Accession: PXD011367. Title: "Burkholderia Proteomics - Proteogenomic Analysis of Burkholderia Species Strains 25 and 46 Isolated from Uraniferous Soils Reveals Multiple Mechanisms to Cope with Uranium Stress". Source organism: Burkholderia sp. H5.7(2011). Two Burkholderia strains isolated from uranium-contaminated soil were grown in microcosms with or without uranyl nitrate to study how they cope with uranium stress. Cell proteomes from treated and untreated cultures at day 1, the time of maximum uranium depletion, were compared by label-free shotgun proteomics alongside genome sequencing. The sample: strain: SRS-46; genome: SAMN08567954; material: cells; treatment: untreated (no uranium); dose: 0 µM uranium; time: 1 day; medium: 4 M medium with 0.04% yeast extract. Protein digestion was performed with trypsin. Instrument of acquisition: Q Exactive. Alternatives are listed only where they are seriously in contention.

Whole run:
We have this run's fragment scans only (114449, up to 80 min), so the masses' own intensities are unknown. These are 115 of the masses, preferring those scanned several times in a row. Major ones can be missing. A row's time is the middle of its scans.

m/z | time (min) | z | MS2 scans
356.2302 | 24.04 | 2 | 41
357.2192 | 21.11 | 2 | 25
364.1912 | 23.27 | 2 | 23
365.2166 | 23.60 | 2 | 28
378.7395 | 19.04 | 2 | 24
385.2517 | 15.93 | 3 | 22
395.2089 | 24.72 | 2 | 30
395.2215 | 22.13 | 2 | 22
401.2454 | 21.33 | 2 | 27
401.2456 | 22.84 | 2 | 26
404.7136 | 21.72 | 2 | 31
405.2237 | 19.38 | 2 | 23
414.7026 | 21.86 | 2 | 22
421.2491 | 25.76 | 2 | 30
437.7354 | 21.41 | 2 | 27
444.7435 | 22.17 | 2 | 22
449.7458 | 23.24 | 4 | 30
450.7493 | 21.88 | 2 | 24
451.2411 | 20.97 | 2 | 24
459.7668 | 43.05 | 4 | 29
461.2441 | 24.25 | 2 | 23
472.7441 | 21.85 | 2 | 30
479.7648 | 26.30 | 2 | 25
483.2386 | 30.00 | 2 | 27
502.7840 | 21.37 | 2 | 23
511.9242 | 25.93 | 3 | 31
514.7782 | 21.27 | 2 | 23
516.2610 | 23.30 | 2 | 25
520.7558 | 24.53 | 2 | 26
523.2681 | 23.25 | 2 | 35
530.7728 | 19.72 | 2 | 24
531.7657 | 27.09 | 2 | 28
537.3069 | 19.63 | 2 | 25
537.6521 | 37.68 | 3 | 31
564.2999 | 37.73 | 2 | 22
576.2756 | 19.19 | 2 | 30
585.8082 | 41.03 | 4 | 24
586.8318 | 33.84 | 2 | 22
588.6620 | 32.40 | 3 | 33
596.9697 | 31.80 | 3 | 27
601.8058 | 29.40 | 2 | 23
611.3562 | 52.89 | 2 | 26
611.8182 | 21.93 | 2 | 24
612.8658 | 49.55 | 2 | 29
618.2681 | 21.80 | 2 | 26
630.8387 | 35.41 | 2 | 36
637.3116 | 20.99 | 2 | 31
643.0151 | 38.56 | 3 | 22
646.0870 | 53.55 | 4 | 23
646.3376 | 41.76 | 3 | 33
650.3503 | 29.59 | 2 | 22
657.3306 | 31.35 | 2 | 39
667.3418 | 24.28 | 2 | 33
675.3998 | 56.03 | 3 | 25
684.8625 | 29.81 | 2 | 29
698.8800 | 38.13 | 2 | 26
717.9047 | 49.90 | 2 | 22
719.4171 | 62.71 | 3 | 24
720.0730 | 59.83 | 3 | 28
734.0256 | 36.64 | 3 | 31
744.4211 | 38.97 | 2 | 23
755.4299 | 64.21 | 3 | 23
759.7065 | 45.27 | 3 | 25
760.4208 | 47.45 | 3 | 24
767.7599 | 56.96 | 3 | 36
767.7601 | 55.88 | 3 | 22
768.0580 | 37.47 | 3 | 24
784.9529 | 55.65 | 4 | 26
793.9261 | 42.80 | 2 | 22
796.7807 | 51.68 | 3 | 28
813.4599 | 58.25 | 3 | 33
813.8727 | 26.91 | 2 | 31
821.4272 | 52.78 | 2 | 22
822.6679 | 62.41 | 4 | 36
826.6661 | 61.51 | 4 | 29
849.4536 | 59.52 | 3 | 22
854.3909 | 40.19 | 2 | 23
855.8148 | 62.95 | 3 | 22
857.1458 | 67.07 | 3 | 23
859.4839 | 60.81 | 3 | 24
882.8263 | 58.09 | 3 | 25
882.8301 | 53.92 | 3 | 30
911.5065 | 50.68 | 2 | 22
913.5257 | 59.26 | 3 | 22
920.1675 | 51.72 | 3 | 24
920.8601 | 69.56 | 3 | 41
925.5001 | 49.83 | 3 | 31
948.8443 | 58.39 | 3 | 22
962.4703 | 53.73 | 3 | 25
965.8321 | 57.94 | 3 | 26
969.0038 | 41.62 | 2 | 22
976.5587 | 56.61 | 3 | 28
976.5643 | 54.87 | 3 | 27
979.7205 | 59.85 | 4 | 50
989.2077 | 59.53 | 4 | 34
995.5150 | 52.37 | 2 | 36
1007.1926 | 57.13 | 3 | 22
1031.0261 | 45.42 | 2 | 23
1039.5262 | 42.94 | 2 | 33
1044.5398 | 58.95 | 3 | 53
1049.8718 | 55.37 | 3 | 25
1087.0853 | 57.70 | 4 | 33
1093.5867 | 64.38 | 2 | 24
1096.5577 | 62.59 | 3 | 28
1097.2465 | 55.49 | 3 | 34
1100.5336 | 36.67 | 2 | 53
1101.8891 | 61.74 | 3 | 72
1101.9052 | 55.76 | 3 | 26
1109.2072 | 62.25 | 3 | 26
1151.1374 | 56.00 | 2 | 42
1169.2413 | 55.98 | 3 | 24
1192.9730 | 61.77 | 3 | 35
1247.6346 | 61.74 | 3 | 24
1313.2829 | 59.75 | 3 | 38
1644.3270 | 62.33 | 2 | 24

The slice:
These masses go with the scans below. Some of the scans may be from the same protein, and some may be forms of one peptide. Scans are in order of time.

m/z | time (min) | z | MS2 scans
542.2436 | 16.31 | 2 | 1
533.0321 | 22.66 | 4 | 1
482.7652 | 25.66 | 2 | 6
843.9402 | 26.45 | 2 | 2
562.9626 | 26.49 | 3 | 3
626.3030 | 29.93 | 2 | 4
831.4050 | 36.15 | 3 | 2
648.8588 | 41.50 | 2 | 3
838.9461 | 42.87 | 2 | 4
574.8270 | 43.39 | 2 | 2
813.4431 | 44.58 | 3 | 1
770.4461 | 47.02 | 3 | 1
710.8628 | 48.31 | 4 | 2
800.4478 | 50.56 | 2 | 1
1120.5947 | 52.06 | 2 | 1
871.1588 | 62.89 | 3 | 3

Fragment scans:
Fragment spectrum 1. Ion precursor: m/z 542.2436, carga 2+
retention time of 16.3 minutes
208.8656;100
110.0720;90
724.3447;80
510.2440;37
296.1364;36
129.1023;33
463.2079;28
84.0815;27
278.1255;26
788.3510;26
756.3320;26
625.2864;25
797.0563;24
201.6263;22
ID: TGHYTTM[Oxidation]EK
Estimated confidence: fairly confident
Source protein: Tetratricopeptide repeat protein (CO711_06295, A0AAX2RKA6, Burkholderia cepacia)
Labelled peaks: imm K-17 84.0815 | imm H 110.0720 | y1-18 129.1023 | b3-18 278.1255 | b3 296.1364 | y7^2+ 463.2079 | prec-64^2+ 510.2440 | y5 625.2864 | y6 788.3510

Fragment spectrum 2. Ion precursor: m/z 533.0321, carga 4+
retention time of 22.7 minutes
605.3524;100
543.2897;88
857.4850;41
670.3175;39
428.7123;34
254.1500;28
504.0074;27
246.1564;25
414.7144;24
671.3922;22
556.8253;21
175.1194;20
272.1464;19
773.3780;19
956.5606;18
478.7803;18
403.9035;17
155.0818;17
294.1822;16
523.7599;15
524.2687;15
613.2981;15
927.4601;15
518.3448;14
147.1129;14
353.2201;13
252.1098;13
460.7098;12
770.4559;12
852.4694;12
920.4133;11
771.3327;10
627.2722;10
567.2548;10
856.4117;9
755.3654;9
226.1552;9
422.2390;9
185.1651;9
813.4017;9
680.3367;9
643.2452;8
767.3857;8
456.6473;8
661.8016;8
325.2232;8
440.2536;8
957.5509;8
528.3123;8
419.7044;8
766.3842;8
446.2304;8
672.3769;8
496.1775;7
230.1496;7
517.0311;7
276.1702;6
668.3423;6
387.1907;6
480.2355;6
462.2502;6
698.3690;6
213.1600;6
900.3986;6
ID: TKKDDAGGM[Oxidation]PGVVSVKPAEAR
Estimated confidence: confident
Source protein: DUF4136 domain-containing protein (JAO13_13965, A0A8I1AMS4, Burkholderia cepacia)
Labelled peaks: int. PG 155.0818 | y1 175.1194 | int. KP 226.1552 | b2 230.1496 | y2 246.1564 | int. PGV 254.1500 | y5^2+ 272.1464 | int. VKP 325.2232 | int. PGVV 353.2201 | b8^2+ 387.1907 | y12^3+ 403.9035 | int. PGVVS 440.2536 | y4 446.2304 | b9^2+ 460.7098 | y9^2+ 478.7803 | prec-64^4+ 517.0311 | y10^2+ 528.3123 | y5 543.2897 | y11^2+ 556.8253 | y12^2+ 605.3524 | y6 671.3922 | b14^2+ 680.3367 | y14-18^2+ 698.3690 | b8-18 755.3654 | y7 770.4559 | b8 773.3780 | b9-64 856.4117 | y8 857.4850 | b9 920.4133 | y9 956.5606

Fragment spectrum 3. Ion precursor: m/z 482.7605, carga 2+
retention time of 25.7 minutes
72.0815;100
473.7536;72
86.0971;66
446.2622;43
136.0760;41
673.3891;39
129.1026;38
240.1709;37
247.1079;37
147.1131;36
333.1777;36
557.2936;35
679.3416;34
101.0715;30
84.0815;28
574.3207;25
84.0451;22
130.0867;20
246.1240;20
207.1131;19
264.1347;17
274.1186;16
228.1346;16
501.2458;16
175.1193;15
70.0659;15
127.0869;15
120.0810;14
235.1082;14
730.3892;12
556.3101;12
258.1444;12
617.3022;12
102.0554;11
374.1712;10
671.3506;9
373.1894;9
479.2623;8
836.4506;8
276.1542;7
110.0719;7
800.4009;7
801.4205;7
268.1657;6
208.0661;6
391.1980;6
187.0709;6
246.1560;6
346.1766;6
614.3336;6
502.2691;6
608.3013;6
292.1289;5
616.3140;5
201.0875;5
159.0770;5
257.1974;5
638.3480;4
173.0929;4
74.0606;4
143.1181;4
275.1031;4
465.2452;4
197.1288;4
ID: no peptide assigned

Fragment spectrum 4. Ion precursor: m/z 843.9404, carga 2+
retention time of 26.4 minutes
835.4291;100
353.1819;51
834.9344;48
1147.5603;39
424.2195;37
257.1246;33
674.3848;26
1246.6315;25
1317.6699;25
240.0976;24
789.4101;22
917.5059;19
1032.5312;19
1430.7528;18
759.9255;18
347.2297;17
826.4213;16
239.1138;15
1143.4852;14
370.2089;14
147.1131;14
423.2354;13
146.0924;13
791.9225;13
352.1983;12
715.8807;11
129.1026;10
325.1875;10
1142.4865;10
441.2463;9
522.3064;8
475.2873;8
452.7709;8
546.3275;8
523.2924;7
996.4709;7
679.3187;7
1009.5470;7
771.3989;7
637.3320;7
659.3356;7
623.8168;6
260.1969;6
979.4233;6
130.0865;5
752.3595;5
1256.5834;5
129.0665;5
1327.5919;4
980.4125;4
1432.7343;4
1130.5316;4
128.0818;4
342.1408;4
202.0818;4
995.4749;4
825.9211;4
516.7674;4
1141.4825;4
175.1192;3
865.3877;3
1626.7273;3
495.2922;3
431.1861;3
ID: QQLAVDDKDGAAQSLK
Estimated confidence: confident
Source protein: Tetratricopeptide repeat protein (CO711_06295, A0AAX2RKA6, Burkholderia cepacia)
Labelled peaks: int. GA 129.0665 | y1-18 129.1026 | y1-17 130.0865 | y1 147.1131 | b2-18 239.1138 | b2-17 240.0976 | b2 257.1246 | y2 260.1969 | y3 347.2297 | b3-18 352.1983 | b3-17 353.1819 | b3 370.2089 | b4-18 423.2354 | b4-17 424.2195 | b4 441.2463 | y4 475.2873 | y10^2+ 516.7674 | b5-18 522.3064 | b5-17 523.2924 | y5 546.3275 | y12^2+ 623.8168 | b6-18 637.3320 | y13^2+ 659.3356 | y7 674.3848 | y14^2+ 715.8807 | b7-18 752.3595 | y8-18 771.3989 | y8 789.4101 | prec-18^2+ 834.9344 | prec-17^2+ 835.4291 | y9 917.5059 | b9-18 995.4749 | b9-17 996.4709 | y10 1032.5312 | y11-17 1130.5316 | y11 1147.5603 | y12 1246.6315 | y13 1317.6699 | y14 1430.7528

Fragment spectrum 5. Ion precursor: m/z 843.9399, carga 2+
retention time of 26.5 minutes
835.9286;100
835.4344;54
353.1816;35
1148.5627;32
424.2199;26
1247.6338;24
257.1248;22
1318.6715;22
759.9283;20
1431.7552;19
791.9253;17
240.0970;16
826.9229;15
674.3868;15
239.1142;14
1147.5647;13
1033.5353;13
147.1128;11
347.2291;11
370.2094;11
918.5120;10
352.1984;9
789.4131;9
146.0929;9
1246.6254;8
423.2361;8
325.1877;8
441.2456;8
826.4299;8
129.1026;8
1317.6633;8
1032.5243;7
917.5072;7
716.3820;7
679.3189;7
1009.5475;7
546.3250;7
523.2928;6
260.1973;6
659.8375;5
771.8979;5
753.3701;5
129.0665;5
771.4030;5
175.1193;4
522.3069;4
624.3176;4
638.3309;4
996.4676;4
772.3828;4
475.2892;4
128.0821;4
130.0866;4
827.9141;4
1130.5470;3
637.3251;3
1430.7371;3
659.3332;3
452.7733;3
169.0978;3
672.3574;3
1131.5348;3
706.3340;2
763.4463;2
Same precursor as scan 4 and at about the same time. Shared peaks include that scan's y8, y9, y10, y11, y12, y13, y13^2+ and y14.
ID: QQLAVDDKDGAAQSLK
Estimated confidence: confident
Source protein: Tetratricopeptide repeat protein (CO711_06295, A0AAX2RKA6, Burkholderia cepacia)
Labelled peaks: int. GA 129.0665 | y1-18 129.1026 | y1-17 130.0866 | y1 147.1128 | b2-18 239.1142 | b2-17 240.0970 | b2 257.1248 | y2 260.1973 | y3 347.2291 | b3-18 352.1984 | b3-17 353.1816 | b3 370.2094 | b4-18 423.2361 | b4-17 424.2199 | b4 441.2456 | y4 475.2892 | b5-18 522.3069 | b5-17 523.2928 | y5 546.3250 | b6-18 637.3251 | y13^2+ 659.3332 | y13^2+ isotope 659.8375 | y7 674.3868 | y8-18 771.4030 | y8-17 772.3828 | y8 789.4131 | y9 917.5072 | b9-17 996.4676 | y10 1032.5243 | y11 1147.5647 | y12 1246.6254 | y13 1317.6633 | y14 1430.7371

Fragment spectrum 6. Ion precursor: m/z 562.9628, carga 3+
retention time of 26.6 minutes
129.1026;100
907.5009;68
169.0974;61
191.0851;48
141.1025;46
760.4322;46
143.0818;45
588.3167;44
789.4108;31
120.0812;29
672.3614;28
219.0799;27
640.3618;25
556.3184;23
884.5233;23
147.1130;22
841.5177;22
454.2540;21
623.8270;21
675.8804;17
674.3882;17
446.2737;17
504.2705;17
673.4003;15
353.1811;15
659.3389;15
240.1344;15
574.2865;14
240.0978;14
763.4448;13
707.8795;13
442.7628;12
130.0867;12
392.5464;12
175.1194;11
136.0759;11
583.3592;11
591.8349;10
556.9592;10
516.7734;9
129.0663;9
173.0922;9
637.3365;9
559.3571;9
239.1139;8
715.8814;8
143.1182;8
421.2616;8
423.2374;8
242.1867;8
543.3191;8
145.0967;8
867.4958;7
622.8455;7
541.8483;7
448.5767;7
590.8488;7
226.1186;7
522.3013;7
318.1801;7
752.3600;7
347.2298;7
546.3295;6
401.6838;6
The same neutral mass as scan 4, in a different charge state and at about the same time. Shared peaks include scan 4's y3, y5, y7, y8, y10^2+, y12^2+, y13^2+ and y14^2+.
ID: QQLAVDDKDGAAQSLK
Estimated confidence: confident
Source protein: Tetratricopeptide repeat protein (CO711_06295, A0AAX2RKA6, Burkholderia cepacia)
Labelled peaks: y1-18 129.1026 | y1-17 130.0867 | y1 147.1130 | b2-18 239.1139 | b2-17 240.0978 | y2-18 242.1867 | y3 347.2298 | b3-17 353.1811 | b4-18 423.2374 | y10^2+ 516.7734 | b5-18 522.3013 | y5 546.3295 | prec-18^3+ 556.9592 | y11^2+ 574.2865 | y12^2+ 623.8270 | b6-18 637.3365 | y13^2+ 659.3389 | y7 674.3882 | y14^2+ 715.8814 | b7-18 752.3600 | y8 789.4108

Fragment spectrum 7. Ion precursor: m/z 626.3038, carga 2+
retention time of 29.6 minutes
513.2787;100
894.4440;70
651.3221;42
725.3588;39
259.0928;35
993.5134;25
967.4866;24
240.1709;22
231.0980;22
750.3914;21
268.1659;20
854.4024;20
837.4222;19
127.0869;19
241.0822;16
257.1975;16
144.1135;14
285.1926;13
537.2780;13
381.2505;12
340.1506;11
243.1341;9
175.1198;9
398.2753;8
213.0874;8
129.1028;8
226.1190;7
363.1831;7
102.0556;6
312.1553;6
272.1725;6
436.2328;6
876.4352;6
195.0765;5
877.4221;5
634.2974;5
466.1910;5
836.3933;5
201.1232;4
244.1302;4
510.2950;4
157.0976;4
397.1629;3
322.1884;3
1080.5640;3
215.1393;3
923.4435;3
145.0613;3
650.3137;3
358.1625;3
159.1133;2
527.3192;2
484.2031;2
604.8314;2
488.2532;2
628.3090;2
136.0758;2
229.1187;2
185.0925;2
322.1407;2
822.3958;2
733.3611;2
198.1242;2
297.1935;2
ID: EEVGSVNTNFR
Estimated confidence: confident
Source protein: CREA signal peptide protein (WK53_06605, A0AAW3NC31, Burkholderia ubonensis)
Labelled peaks: a1 102.0556 | int. VG-28 129.1028 | int. GS 145.0613 | int. VG 157.0976 | y1 175.1198 | int. EV-28 201.1232 | int. VGS-18 226.1190 | int. EV 229.1187 | a2 231.0980 | b2-18 241.0822 | int. VGS 244.1302 | b2 259.0928 | y2 322.1884 | b3-18 340.1506 | b3 358.1625 | y3 436.2328 | b5-18 484.2031 | y9-18^2+ 488.2532 | y4 537.2780 | y5-17 634.2974 | y5 651.3221 | y6-17 733.3611 | y6 750.3914 | y7 837.4222 | y8-18 876.4352 | y8-17 877.4221 | y8 894.4440 | y9 993.5134

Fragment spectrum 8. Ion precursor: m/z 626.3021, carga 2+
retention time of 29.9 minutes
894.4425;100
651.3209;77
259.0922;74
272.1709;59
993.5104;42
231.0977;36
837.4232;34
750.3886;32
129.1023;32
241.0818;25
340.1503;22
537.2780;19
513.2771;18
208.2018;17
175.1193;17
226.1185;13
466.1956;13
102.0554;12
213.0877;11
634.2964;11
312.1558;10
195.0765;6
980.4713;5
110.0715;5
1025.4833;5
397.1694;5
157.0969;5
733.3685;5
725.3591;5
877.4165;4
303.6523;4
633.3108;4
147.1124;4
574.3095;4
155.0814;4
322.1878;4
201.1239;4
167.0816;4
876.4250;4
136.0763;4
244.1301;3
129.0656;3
The same precursor as scan 7 and at about the same time. Shared peaks include scan 7's y1, y2, y4, y5, y6, y7, y8 and y9.
ID: EEVGSVNTNFR
Estimated confidence: confident
Source protein: CREA signal peptide protein (WK53_06605, A0AAW3NC31, Burkholderia ubonensis)
Labelled peaks: a1 102.0554 | int. VG-28 129.1023 | int. VG 157.0969 | y1 175.1193 | int. VGS-18 226.1185 | a2 231.0977 | b2-18 241.0818 | int. VGS 244.1301 | b2 259.0922 | y2 322.1878 | b3-18 340.1503 | b4-18 397.1694 | y4 537.2780 | y5-18 633.3108 | y5-17 634.2964 | y5 651.3209 | y6-17 733.3685 | y6 750.3886 | y7 837.4232 | y8-18 876.4250 | y8-17 877.4165 | y8 894.4425 | y9 993.5104

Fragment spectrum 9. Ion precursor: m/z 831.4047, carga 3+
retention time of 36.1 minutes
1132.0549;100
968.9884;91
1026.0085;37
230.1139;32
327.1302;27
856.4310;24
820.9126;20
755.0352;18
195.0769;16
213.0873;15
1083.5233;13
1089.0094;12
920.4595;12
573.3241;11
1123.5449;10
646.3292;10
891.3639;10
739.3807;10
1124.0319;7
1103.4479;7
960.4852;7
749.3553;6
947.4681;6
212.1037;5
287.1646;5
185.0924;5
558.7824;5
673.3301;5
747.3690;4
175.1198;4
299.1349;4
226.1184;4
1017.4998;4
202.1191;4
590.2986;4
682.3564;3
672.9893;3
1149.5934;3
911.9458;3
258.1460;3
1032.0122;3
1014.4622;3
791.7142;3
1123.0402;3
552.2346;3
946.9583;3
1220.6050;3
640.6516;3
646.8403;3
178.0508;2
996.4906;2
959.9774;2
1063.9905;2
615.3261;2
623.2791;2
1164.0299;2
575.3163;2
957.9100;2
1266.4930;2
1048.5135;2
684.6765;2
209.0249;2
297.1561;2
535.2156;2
ID: TQPDNPQAYNALGYSLADRNQR
Estimated confidence: confident
Source protein: Tetratricopeptide repeat protein (CO711_06295, A0AAX2RKA6, Burkholderia cepacia)
Labelled peaks: y1 175.1198 | a2 202.1191 | b2-18 212.1037 | b2-17 213.0873 | int. QP 226.1184 | b2 230.1139 | y4^2+ 287.1646 | int. PQA 297.1561 | int. PDN 327.1302 | y4 573.3241 | y10^2+ 590.2986 | int. PDNPQA 623.2791 | y11^2+ 646.8403 | y12^2+ 682.3564 | y13^2+ 739.3807 | y20^3+ 755.0352 | y14^2+ 820.9126 | y15^2+ 856.4310 | y16-17^2+ 911.9458 | y16^2+ 920.4595 | y17-18^2+ 959.9774 | y17^2+ 968.9884 | y18-17^2+ 1017.4998 | y18^2+ 1026.0085 | y19^2+ 1083.5233 | y20-18^2+ 1123.0402 | y20-17^2+ 1123.5449 | y20^2+ 1132.0549

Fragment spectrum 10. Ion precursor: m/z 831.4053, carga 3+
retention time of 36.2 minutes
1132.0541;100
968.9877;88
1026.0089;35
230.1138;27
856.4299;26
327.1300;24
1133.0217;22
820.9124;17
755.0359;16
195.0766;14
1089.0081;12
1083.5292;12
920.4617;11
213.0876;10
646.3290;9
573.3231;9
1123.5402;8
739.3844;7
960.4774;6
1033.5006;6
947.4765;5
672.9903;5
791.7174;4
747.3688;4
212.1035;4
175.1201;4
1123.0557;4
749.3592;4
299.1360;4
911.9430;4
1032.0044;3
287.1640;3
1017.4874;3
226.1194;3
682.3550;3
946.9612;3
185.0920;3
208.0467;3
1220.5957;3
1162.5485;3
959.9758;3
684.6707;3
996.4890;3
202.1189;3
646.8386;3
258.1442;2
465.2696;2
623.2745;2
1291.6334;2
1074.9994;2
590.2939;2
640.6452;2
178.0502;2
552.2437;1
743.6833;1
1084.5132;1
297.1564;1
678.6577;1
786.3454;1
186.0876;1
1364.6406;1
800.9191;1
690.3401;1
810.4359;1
The same precursor as scan 9 and at about the same time. Recurring here: that scan's y14^2+, y15^2+, y16^2+, y17^2+, y18^2+, y19^2+, y20^2+ and y20^3+.
ID: TQPDNPQAYNALGYSLADRNQR
Estimated confidence: confident
Source protein: Tetratricopeptide repeat protein (CO711_06295, A0AAX2RKA6, Burkholderia cepacia)
Labelled peaks: y1 175.1201 | int. NA 186.0876 | a2 202.1189 | b2-18 212.1035 | b2-17 213.0876 | int. QP 226.1194 | b2 230.1138 | y4^2+ 287.1640 | int. PQA 297.1564 | int. PDN 327.1300 | int. PDNPQ 552.2437 | y4 573.3231 | y10^2+ 590.2939 | y11^2+ 646.8386 | y12^2+ 682.3550 | y13^2+ 739.3844 | y20^3+ 755.0359 | y14^2+ 820.9124 | y15^2+ 856.4299 | y16-17^2+ 911.9430 | y16^2+ 920.4617 | y17-18^2+ 959.9758 | y17-17^2+ 960.4774 | y17^2+ 968.9877 | y18-17^2+ 1017.4874 | y18^2+ 1026.0089 | y19-17^2+ 1074.9994 | y19^2+ 1083.5292 | y20-18^2+ 1123.0557 | y20-17^2+ 1123.5402 | y20^2+ 1132.0541 | y10-17 1162.5485

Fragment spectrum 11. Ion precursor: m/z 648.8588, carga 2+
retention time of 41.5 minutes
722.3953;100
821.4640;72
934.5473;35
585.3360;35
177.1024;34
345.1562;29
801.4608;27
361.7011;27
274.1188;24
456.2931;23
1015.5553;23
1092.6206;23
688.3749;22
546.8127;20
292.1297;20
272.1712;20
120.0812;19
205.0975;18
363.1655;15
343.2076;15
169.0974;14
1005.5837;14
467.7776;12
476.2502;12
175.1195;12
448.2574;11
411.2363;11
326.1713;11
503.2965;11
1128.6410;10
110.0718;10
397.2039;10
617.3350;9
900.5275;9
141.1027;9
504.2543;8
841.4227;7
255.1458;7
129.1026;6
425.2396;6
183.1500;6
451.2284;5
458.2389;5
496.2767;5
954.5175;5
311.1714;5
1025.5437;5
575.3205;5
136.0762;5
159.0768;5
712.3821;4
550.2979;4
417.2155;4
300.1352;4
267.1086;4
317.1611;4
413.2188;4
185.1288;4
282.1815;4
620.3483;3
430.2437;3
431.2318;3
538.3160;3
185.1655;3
ID: APIDVLALSNGAR
Estimated confidence: fairly confident
Source protein: 3-oxoacyl-ACP reductase (BGV66_09715, A0ABD6Q5X5, Burkholderia ubonensis)
Labelled peaks: a2 141.1027 | b2 169.0974 | y1 175.1195 | b3 282.1815 | b4 397.2039 | b5 496.2767 | y5 504.2543 | y6 617.3350 | y7 688.3749 | y8 801.4608 | y9 900.5275 | y10 1015.5553 | y11 1128.6410

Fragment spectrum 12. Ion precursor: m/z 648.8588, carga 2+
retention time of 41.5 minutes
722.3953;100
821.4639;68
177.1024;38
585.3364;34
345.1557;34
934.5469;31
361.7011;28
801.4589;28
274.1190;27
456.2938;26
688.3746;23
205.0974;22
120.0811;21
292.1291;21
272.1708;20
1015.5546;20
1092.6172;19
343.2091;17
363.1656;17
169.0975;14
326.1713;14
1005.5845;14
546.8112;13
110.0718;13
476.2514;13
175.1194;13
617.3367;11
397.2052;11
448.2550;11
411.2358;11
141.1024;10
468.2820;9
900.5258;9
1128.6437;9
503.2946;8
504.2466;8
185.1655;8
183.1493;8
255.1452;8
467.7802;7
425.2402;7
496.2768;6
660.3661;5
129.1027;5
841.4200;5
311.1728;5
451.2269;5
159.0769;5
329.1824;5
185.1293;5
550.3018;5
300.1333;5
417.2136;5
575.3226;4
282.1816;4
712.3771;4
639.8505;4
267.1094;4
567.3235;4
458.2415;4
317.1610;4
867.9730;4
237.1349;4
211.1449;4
The same precursor as scan 11 and at about the same time. Shared peaks include that scan's b5, y1, y6, y7, y8, y9, y10 and y11.
ID: APIDVLALSNGAR
Estimated confidence: fairly confident
Source protein: 3-oxoacyl-ACP reductase (BGV66_09715, A0ABD6Q5X5, Burkholderia ubonensis)
Labelled peaks: a2 141.1024 | b2 169.0975 | y1 175.1194 | b3 282.1816 | b4 397.2052 | a5 468.2820 | b5 496.2768 | y6 617.3367 | y7 688.3746 | y8 801.4589 | y9 900.5258 | y10 1015.5546 | y11 1128.6437

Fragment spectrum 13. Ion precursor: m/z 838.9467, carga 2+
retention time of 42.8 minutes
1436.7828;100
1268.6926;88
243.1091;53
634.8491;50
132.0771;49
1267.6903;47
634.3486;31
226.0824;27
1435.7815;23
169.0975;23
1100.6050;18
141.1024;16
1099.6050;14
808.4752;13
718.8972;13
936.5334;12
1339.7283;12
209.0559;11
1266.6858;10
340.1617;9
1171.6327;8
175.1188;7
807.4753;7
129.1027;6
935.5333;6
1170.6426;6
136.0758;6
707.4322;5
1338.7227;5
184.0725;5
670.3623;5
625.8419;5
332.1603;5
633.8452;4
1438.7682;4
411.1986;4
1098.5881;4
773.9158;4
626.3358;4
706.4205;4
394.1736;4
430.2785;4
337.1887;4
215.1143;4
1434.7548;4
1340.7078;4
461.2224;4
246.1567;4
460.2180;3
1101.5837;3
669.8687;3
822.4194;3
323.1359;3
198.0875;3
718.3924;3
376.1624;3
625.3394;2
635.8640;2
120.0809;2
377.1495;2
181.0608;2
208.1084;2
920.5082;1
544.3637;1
ID: NQPAPAYQTYLALAR
Estimated confidence: confident
Source protein: Tetratricopeptide repeat protein (CO711_06295, A0AAX2RKA6, Burkholderia cepacia)
Labelled peaks: imm Y 136.0758 | y1 175.1188 | a2 215.1143 | b2-17 226.0824 | b2 243.1091 | y2 246.1567 | b3-17 323.1359 | int. PAY 332.1603 | int. PAPA 337.1887 | b3 340.1617 | b4-17 394.1736 | b4 411.1986 | y4 430.2785 | int. PAYQ 460.2180 | y11-17^2+ 625.3394 | y11^2+ 633.8452 | y6 706.4205 | y7 807.4753 | y8 935.5333 | y9 1098.5881 | y11 1266.6858 | y13 1434.7548

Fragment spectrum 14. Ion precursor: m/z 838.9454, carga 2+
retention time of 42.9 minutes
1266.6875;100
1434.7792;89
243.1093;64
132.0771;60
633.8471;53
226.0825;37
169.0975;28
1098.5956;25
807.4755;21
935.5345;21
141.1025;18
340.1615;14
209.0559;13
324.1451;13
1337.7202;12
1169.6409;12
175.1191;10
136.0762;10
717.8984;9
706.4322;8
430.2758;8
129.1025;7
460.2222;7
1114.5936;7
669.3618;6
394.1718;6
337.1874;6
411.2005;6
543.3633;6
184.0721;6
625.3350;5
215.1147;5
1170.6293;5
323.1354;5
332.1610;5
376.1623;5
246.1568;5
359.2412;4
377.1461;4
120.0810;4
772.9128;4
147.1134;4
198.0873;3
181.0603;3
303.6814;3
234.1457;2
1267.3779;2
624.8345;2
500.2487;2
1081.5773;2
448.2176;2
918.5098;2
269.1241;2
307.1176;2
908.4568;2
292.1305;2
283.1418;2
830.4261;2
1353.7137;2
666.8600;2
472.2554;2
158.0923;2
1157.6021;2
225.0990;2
The same precursor as scan 13 and at about the same time. The peaks in common include that scan's y4, y6, y7, y8, y9, y11, y11^2+ and y13.
ID: NQPAPAYQTYLALAR
Estimated confidence: confident
Source protein: Tetratricopeptide repeat protein (CO711_06295, A0AAX2RKA6, Burkholderia cepacia)
Labelled peaks: imm Y 136.0762 | int. PA-28 141.1025 | y1-17 158.0923 | int. PA 169.0975 | y1 175.1191 | a2 215.1147 | b2-18 225.0990 | b2-17 226.0825 | b2 243.1093 | y2 246.1568 | int. YQ 292.1305 | b3-17 323.1354 | int. PAY 332.1610 | int. PAPA 337.1874 | b3 340.1615 | y3 359.2412 | b4-17 394.1718 | b4 411.2005 | y4 430.2758 | int. PAYQ 460.2222 | int. PAPAY 500.2487 | y5 543.3633 | y11-17^2+ 625.3350 | y11^2+ 633.8471 | y12^2+ 669.3618 | y6 706.4322 | y13^2+ 717.8984 | y14-18^2+ 772.9128 | y7 807.4755 | prec-17^2+ 830.4261 | y8-17 918.5098 | y8 935.5345 | y9-17 1081.5773 | y9 1098.5956 | y10 1169.6409 | y11 1266.6875 | y12 1337.7202 | y13 1434.7792

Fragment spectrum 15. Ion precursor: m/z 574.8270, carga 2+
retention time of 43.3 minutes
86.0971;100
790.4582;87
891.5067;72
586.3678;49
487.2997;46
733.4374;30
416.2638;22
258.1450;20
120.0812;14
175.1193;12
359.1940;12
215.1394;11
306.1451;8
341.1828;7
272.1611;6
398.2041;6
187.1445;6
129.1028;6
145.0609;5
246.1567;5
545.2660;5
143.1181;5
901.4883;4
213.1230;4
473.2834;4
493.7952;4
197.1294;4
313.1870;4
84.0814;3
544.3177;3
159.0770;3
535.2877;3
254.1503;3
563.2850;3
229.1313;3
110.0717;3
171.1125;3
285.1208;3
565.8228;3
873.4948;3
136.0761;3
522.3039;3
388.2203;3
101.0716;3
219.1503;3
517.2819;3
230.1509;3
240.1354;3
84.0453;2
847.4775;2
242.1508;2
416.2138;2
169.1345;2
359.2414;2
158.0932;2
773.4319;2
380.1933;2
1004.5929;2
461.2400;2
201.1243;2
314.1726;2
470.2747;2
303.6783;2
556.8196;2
ID: SGLTGFVAGLAR
Estimated confidence: confident
Source protein: 3-oxoacyl-ACP reductase (BGV66_09715, A0ABD6Q5X5, Burkholderia ubonensis)
Labelled peaks: imm L/I 86.0971 | imm F 120.0812 | int. GL-28 143.1181 | b2 145.0609 | y1-17 158.0932 | int. TG 159.0770 | int. GL 171.1125 | y1 175.1193 | int. LT-28 187.1445 | int. LT-18 197.1294 | int. LT 215.1394 | y2-17 229.1313 | a3 230.1509 | b3-18 240.1354 | int. AGL 242.1508 | y2 246.1567 | int. GLT-18 254.1503 | b3 258.1450 | int. GLT 272.1611 | int. TGF 306.1451 | int. AGLA 313.1870 | b4-18 341.1828 | b4 359.1940 | y3 359.2414 | a5 388.2203 | b5-18 398.2041 | b5 416.2138 | y4 416.2638 | y5-17 470.2747 | y5 487.2997 | y10-18^2+ 493.7952 | y11-18^2+ 522.3039 | a6 535.2877 | b6 563.2850 | prec-18^2+ 565.8228 | y6 586.3678 | y7 733.4374 | y8-17 773.4319 | y8 790.4582 | y9-18 873.4948 | y9 891.5067 | y10 1004.5929

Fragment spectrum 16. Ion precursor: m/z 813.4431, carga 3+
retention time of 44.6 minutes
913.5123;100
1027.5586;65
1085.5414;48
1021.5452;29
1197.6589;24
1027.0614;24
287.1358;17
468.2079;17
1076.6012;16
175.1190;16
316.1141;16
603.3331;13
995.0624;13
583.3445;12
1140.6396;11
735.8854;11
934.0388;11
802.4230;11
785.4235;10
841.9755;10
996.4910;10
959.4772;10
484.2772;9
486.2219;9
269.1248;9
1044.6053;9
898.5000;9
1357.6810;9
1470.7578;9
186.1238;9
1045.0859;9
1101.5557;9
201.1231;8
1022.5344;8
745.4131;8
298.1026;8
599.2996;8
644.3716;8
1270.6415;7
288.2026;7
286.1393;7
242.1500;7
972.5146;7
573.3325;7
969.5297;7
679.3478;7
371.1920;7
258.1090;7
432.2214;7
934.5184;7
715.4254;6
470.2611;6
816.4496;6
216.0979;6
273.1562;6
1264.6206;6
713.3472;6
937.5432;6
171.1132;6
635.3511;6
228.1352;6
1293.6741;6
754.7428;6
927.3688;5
ID: unknown

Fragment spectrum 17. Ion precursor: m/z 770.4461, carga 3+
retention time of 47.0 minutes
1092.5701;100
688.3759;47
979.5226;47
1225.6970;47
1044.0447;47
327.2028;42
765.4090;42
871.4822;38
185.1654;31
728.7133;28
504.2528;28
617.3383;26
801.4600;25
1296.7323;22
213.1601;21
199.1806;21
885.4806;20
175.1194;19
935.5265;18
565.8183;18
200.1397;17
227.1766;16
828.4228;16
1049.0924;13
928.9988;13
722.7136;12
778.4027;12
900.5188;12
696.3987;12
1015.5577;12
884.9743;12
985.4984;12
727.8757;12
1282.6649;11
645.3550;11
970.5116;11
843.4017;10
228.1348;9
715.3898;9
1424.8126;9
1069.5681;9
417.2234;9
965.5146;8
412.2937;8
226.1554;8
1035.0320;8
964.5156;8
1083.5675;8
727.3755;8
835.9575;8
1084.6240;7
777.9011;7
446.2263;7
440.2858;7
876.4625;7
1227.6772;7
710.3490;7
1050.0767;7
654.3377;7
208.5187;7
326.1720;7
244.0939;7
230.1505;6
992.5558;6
Against scan 11, this peptide measures about 1012.61 Da heavier. Recurring here: that scan's y1, y5, y6, y7, y8, y9 and y10.
ID: IVNITSSAVKAPIDVLALSNGAR
Estimated confidence: confident
Source protein: 3-oxoacyl-ACP reductase (BGV66_09715, A0ABD6Q5X5, Burkholderia ubonensis)
Labelled peaks: y1 175.1194 | a2 185.1654 | b2 213.1601 | int. PID 326.1720 | b3 327.2028 | a4 412.2937 | y4 417.2234 | b4 440.2858 | y5 504.2528 | y6 617.3383 | y7 688.3759 | b14-18^2+ 696.3987 | b7 715.3898 | y8 801.4600 | y9 900.5188 | y19^2+ 935.5265 | y10 1015.5577 | y21^2+ 1049.0924 | b11 1084.6240 | y12 1225.6970 | y13 1296.7323 | y14 1424.8126

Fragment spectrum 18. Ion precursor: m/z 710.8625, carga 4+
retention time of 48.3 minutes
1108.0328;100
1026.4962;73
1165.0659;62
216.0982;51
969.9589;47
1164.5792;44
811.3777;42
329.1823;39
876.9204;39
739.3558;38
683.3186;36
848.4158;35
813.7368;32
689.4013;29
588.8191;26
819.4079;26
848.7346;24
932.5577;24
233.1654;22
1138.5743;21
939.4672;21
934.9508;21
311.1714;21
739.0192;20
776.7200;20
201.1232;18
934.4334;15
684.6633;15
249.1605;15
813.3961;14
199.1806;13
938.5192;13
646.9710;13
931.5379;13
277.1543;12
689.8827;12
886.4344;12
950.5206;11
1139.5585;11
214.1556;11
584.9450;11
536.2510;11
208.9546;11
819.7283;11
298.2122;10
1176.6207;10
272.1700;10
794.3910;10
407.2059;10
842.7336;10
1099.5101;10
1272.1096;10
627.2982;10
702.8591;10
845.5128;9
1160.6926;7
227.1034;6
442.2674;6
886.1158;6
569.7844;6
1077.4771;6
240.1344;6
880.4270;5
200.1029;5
ID: LALSQLYLADDRLDDAQKQFETMR
Estimated confidence: confident
Source protein: Tetratricopeptide repeat protein (CO711_06295, A0AAX2RKA6, Burkholderia cepacia)
Labelled peaks: int. AQ 200.1029 | int. LS 201.1232 | int. SQ 216.0982 | int. LY-28 249.1605 | int. LY 277.1543 | b3 298.2122 | int. LSQ-18 311.1714 | int. LSQ 329.1823 | y3 407.2059 | int. LSQL 442.2674 | y4 536.2510 | y9^2+ 569.7844 | y14^3+ 584.9450 | y10^2+ 627.2982 | y16^3+ 646.9710 | y5 683.3186 | y17^3+ 684.6633 | y18^3+ 739.0192 | y18^3+ isotope 739.3558 | y19^3+ 776.7200 | y6 811.3777 | y13^2+ 819.4079 | y21^3+ 848.4158 | y14^2+ 876.9204 | y22^3+ 886.1158 | y15^2+ 934.4334 | y7 939.4672 | y16^2+ 969.9589 | y17^2+ 1026.4962 | y18-17^2+ 1099.5101 | y18^2+ 1108.0328 | y9 1138.5743 | y19^2+ 1164.5792 | y21^2+ 1272.1096

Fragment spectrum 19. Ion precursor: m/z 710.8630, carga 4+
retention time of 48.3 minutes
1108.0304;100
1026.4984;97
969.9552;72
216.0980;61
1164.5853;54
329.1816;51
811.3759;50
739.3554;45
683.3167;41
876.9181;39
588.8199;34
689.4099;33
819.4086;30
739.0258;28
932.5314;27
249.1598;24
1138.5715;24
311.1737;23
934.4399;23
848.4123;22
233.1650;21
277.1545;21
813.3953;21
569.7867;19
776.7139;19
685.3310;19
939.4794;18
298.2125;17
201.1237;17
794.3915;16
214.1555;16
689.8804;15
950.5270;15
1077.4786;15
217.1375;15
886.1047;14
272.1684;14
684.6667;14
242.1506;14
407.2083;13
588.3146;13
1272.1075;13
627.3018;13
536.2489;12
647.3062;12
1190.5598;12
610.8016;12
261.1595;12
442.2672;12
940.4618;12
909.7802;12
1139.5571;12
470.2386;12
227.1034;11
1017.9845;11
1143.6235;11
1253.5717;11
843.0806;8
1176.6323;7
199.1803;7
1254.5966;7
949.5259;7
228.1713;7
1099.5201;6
The same precursor as scan 18 and at about the same time. The peaks in common include that scan's y17^3+, y18^2+, y18^3+, y19^2+, y19^3+, y21^2+, y21^3+ and y22^3+.
ID: LALSQLYLADDRLDDAQKQFETMR
Estimated confidence: confident
Source protein: Tetratricopeptide repeat protein (CO711_06295, A0AAX2RKA6, Burkholderia cepacia)
Labelled peaks: int. LS 201.1237 | int. QL-28 214.1555 | int. SQ 216.0980 | int. QL 242.1506 | int. LY-28 249.1598 | int. LY 277.1545 | b3 298.2125 | int. LSQ-18 311.1737 | int. LSQ 329.1816 | y3 407.2083 | int. LSQL 442.2672 | y7^2+ 470.2386 | y4 536.2489 | y9^2+ 569.7867 | y10^2+ 627.3018 | y5 683.3167 | y17^3+ 684.6667 | y18^3+ 739.0258 | y18^3+ isotope 739.3554 | y19^3+ 776.7139 | y6 811.3759 | y13^2+ 819.4086 | y21^3+ 848.4123 | y14^2+ 876.9181 | y22^3+ 886.1047 | y23^3+ 909.7802 | y15^2+ 934.4399 | y7 939.4794 | y16^2+ 969.9552 | y17-17^2+ 1017.9845 | y17^2+ 1026.4984 | y18-17^2+ 1099.5201 | y18^2+ 1108.0304 | y9 1138.5715 | y19^2+ 1164.5853 | y21^2+ 1272.1075

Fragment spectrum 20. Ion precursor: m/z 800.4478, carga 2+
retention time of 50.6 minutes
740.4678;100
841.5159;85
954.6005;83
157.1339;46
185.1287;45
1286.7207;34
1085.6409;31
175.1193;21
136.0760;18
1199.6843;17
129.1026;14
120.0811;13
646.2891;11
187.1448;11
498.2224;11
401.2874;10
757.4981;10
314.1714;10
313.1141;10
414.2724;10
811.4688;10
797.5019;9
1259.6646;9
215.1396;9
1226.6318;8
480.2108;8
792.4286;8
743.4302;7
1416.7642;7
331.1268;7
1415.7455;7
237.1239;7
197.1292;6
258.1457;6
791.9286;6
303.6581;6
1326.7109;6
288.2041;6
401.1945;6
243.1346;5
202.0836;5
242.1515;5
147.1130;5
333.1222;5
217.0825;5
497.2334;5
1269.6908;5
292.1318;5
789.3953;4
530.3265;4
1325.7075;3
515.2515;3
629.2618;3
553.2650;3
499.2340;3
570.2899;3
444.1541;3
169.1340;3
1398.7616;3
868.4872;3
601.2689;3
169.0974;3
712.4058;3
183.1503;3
ID: ALESNMLTPIELIR
Estimated confidence: confident
Source protein: 3-oxoacyl-ACP reductase (BGV66_09715, A0ABD6Q5X5, Burkholderia ubonensis)
Labelled peaks: a2 157.1339 | y1 175.1193 | b2 185.1287 | int. LT-28 187.1448 | int. LT-18 197.1292 | int. SN 202.0836 | int. LT 215.1396 | int. ES 217.0825 | int. LE 243.1346 | y2 288.2041 | int. ESN-18 313.1141 | b3 314.1714 | int. ESN 331.1268 | int. SNM 333.1222 | y3 401.2874 | b5-18 497.2334 | b5-17 498.2224 | b5 515.2515 | y4 530.3265 | b6-17 629.2618 | b6 646.2891 | y6 740.4678 | prec-17^2+ 791.9286 | prec-17^2+ isotope 792.4286 | y7 841.5159 | y8 954.6005 | y9 1085.6409 | y10 1199.6843 | y11-17 1269.6908 | y11 1286.7207

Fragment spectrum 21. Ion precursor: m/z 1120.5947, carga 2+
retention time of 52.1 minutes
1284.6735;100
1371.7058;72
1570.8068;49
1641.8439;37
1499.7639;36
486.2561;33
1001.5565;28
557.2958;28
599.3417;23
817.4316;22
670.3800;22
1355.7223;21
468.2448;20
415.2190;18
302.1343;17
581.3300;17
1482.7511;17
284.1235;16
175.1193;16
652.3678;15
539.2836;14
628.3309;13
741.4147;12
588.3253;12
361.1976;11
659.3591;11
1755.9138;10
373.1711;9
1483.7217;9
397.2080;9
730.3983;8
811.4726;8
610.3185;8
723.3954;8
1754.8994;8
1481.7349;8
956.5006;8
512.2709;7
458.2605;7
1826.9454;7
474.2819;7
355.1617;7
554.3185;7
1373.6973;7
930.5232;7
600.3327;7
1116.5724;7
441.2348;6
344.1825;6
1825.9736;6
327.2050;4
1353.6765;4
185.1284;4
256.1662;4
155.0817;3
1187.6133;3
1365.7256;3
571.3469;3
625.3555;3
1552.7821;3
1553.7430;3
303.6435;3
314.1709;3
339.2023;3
ID: ATEIALAAQSPADALSAANLWR
Estimated confidence: confident
Source protein: a variant or close relative of Tetratricopeptide repeat protein (CO711_06295, A0AAX2RKA6, Burkholderia cepacia)
Labelled peaks: b2-18 155.0817 | y1 175.1193 | int. IA 185.1284 | int. ALA 256.1662 | b3-18 284.1235 | b3 302.1343 | int. EIA 314.1709 | int. ALAA 327.2050 | int. TEI 344.1825 | int. PADA 355.1617 | y2 361.1976 | b4-18 397.2080 | b4 415.2190 | a5 458.2605 | b5-18 468.2448 | y3 474.2819 | b5 486.2561 | a6 571.3469 | b6-18 581.3300 | y4 588.3253 | b6 599.3417 | b7-18 652.3678 | y5 659.3591 | b7 670.3800 | b8-18 723.3954 | y6 730.3983 | b8 741.4147 | y7 817.4316 | y8 930.5232 | b10 956.5006 | y9 1001.5565 | y10 1116.5724 | y11 1187.6133 | y12 1284.6735 | y13-18 1353.6765 | y13 1371.7058 | y14-18 1481.7349 | y14-17 1482.7511 | y14 1499.7639 | y15-18 1552.7821 | y15 1570.8068 | y16 1641.8439 | y17 1754.8994 | y17 isotope 1755.9138 | y18 1825.9736

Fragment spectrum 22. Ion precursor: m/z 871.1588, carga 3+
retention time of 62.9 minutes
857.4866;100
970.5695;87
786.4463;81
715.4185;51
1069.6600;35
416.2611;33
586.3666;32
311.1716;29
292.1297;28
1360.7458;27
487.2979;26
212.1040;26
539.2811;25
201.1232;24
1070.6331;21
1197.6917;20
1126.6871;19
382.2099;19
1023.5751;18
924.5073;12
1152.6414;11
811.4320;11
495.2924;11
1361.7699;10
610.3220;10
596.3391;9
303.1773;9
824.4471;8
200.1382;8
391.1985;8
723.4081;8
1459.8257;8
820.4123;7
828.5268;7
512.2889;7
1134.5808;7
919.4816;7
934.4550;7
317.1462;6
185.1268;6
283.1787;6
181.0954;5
ID: N[Deamidated]LPSVPLTSQIVYQVLAAEVALQR picked at isotope +1
Estimated confidence: tentative
Runners-up: NLPSVPLTSQ[Deamidated]IVYQVLAAEVALQR picked at isotope +1 - doubtful; NLPSVPLTSQIVYQVLAAEVALQR picked at isotope +2 - doubtful
A deamidated peptide is hard to tell from a heavier isotope of the unmodified one.
Source protein: a variant or close relative of Tetratricopeptide repeat protein (CO711_06295, A0AAX2RKA6, Burkholderia cepacia)
Labelled peaks (top candidate): int. LA 185.1268 | a2 201.1232 | int. YQ 292.1297 | y2 303.1773 | int. TSQ 317.1462 | int. VYQ 391.1985 | y3 416.2611 | y4 487.2979 | y5 586.3666 | y7 786.4463 | y8 857.4866 | y9 970.5695 | y11 1197.6917 | y12 1360.7458 | y13 1459.8257

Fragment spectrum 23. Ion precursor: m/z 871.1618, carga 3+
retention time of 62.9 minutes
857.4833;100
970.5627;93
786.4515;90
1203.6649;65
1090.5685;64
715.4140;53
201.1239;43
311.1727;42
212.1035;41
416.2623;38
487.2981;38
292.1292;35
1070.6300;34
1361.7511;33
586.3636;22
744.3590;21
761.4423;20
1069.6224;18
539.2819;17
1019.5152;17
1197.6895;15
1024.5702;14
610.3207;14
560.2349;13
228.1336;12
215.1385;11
ID: NLPSVPLTSQIVYQVLAAEVALQR picked at isotope +2
Estimated confidence: leaning
Runners-up: NLPSVPLTSQ[Deamidated]IVYQVLAAEVALQR picked at isotope +1 - doubtful; NLPSVPLTSQIVYQ[Deamidated]VLAAEVALQR picked at isotope +1 - doubtful
A deamidated peptide is hard to tell from a heavier isotope of the unmodified one.
Source protein: a variant or close relative of Tetratricopeptide repeat protein (CO711_06295, A0AAX2RKA6, Burkholderia cepacia)
Labelled peaks (top candidate): int. LT 215.1385 | b2 228.1336 | int. YQ 292.1292 | y3 416.2623 | y4 487.2981 | y5 586.3636 | y6 715.4140 | y7 786.4515 | y8 857.4833 | y9 970.5627 | y10 1069.6224 | y10 isotope 1070.6300 | y11 1197.6895

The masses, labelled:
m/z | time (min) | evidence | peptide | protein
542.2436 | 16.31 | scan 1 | TGHYTTM[Oxidation]EK | Tetratricopeptide repeat protein (A0AAX2RKA6)
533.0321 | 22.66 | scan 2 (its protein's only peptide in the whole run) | TKKDDAGGM[Oxidation]PGVVSVKPAEAR | DUF4136 domain-containing protein (A0A8I1AMS4) (rests on one peptide)
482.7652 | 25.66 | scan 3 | no label | -
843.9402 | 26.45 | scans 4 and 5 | QQLAVDDKDGAAQSLK | Tetratricopeptide repeat protein (A0AAX2RKA6)
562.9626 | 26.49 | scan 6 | QQLAVDDKDGAAQSLK | Tetratricopeptide repeat protein (A0AAX2RKA6)
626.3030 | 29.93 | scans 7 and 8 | EEVGSVNTNFR | CREA signal peptide protein (A0AAW3NC31)
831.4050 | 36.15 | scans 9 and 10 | TQPDNPQAYNALGYSLADRNQR | Tetratricopeptide repeat protein (A0AAX2RKA6)
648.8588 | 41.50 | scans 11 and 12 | APIDVLALSNGAR | 3-oxoacyl-ACP reductase (A0ABD6Q5X5)
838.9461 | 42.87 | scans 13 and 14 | NQPAPAYQTYLALAR | Tetratricopeptide repeat protein (A0AAX2RKA6)
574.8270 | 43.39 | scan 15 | SGLTGFVAGLAR | 3-oxoacyl-ACP reductase (A0ABD6Q5X5)
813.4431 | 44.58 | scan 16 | no label | -
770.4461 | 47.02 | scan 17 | IVNITSSAVKAPIDVLALSNGAR | 3-oxoacyl-ACP reductase (A0ABD6Q5X5)
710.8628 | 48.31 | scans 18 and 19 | LALSQLYLADDRLDDAQKQFETMR | Tetratricopeptide repeat protein (A0AAX2RKA6)
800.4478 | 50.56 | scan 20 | ALESNMLTPIELIR | 3-oxoacyl-ACP reductase (A0ABD6Q5X5)
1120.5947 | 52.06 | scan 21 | ATEIALAAQSPADALSAANLWR | a variant or close relative of Tetratricopeptide repeat protein (A0AAX2RKA6)
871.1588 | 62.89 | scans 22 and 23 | NLPSVPLTSQIVYQVLAAEVALQR picked at isotope +2 (uncertain) | a variant or close relative of Tetratricopeptide repeat protein (A0AAX2RKA6)

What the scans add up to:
- Scans 1, 4, 5, 6, 9, 10, 13, 14, 18, 19, 21, 22 and 23: 7 peptides of Tetratricopeptide repeat protein (CO711_06295, A0AAX2RKA6, Burkholderia cepacia) or of its close relatives.
- Scans 11, 12, 15, 17 and 20: 4 peptides of 3-oxoacyl-ACP reductase (BGV66_09715, A0ABD6Q5X5, Burkholderia ubonensis). These scans cover residues 108-121 and 135-169 of its 259 residues.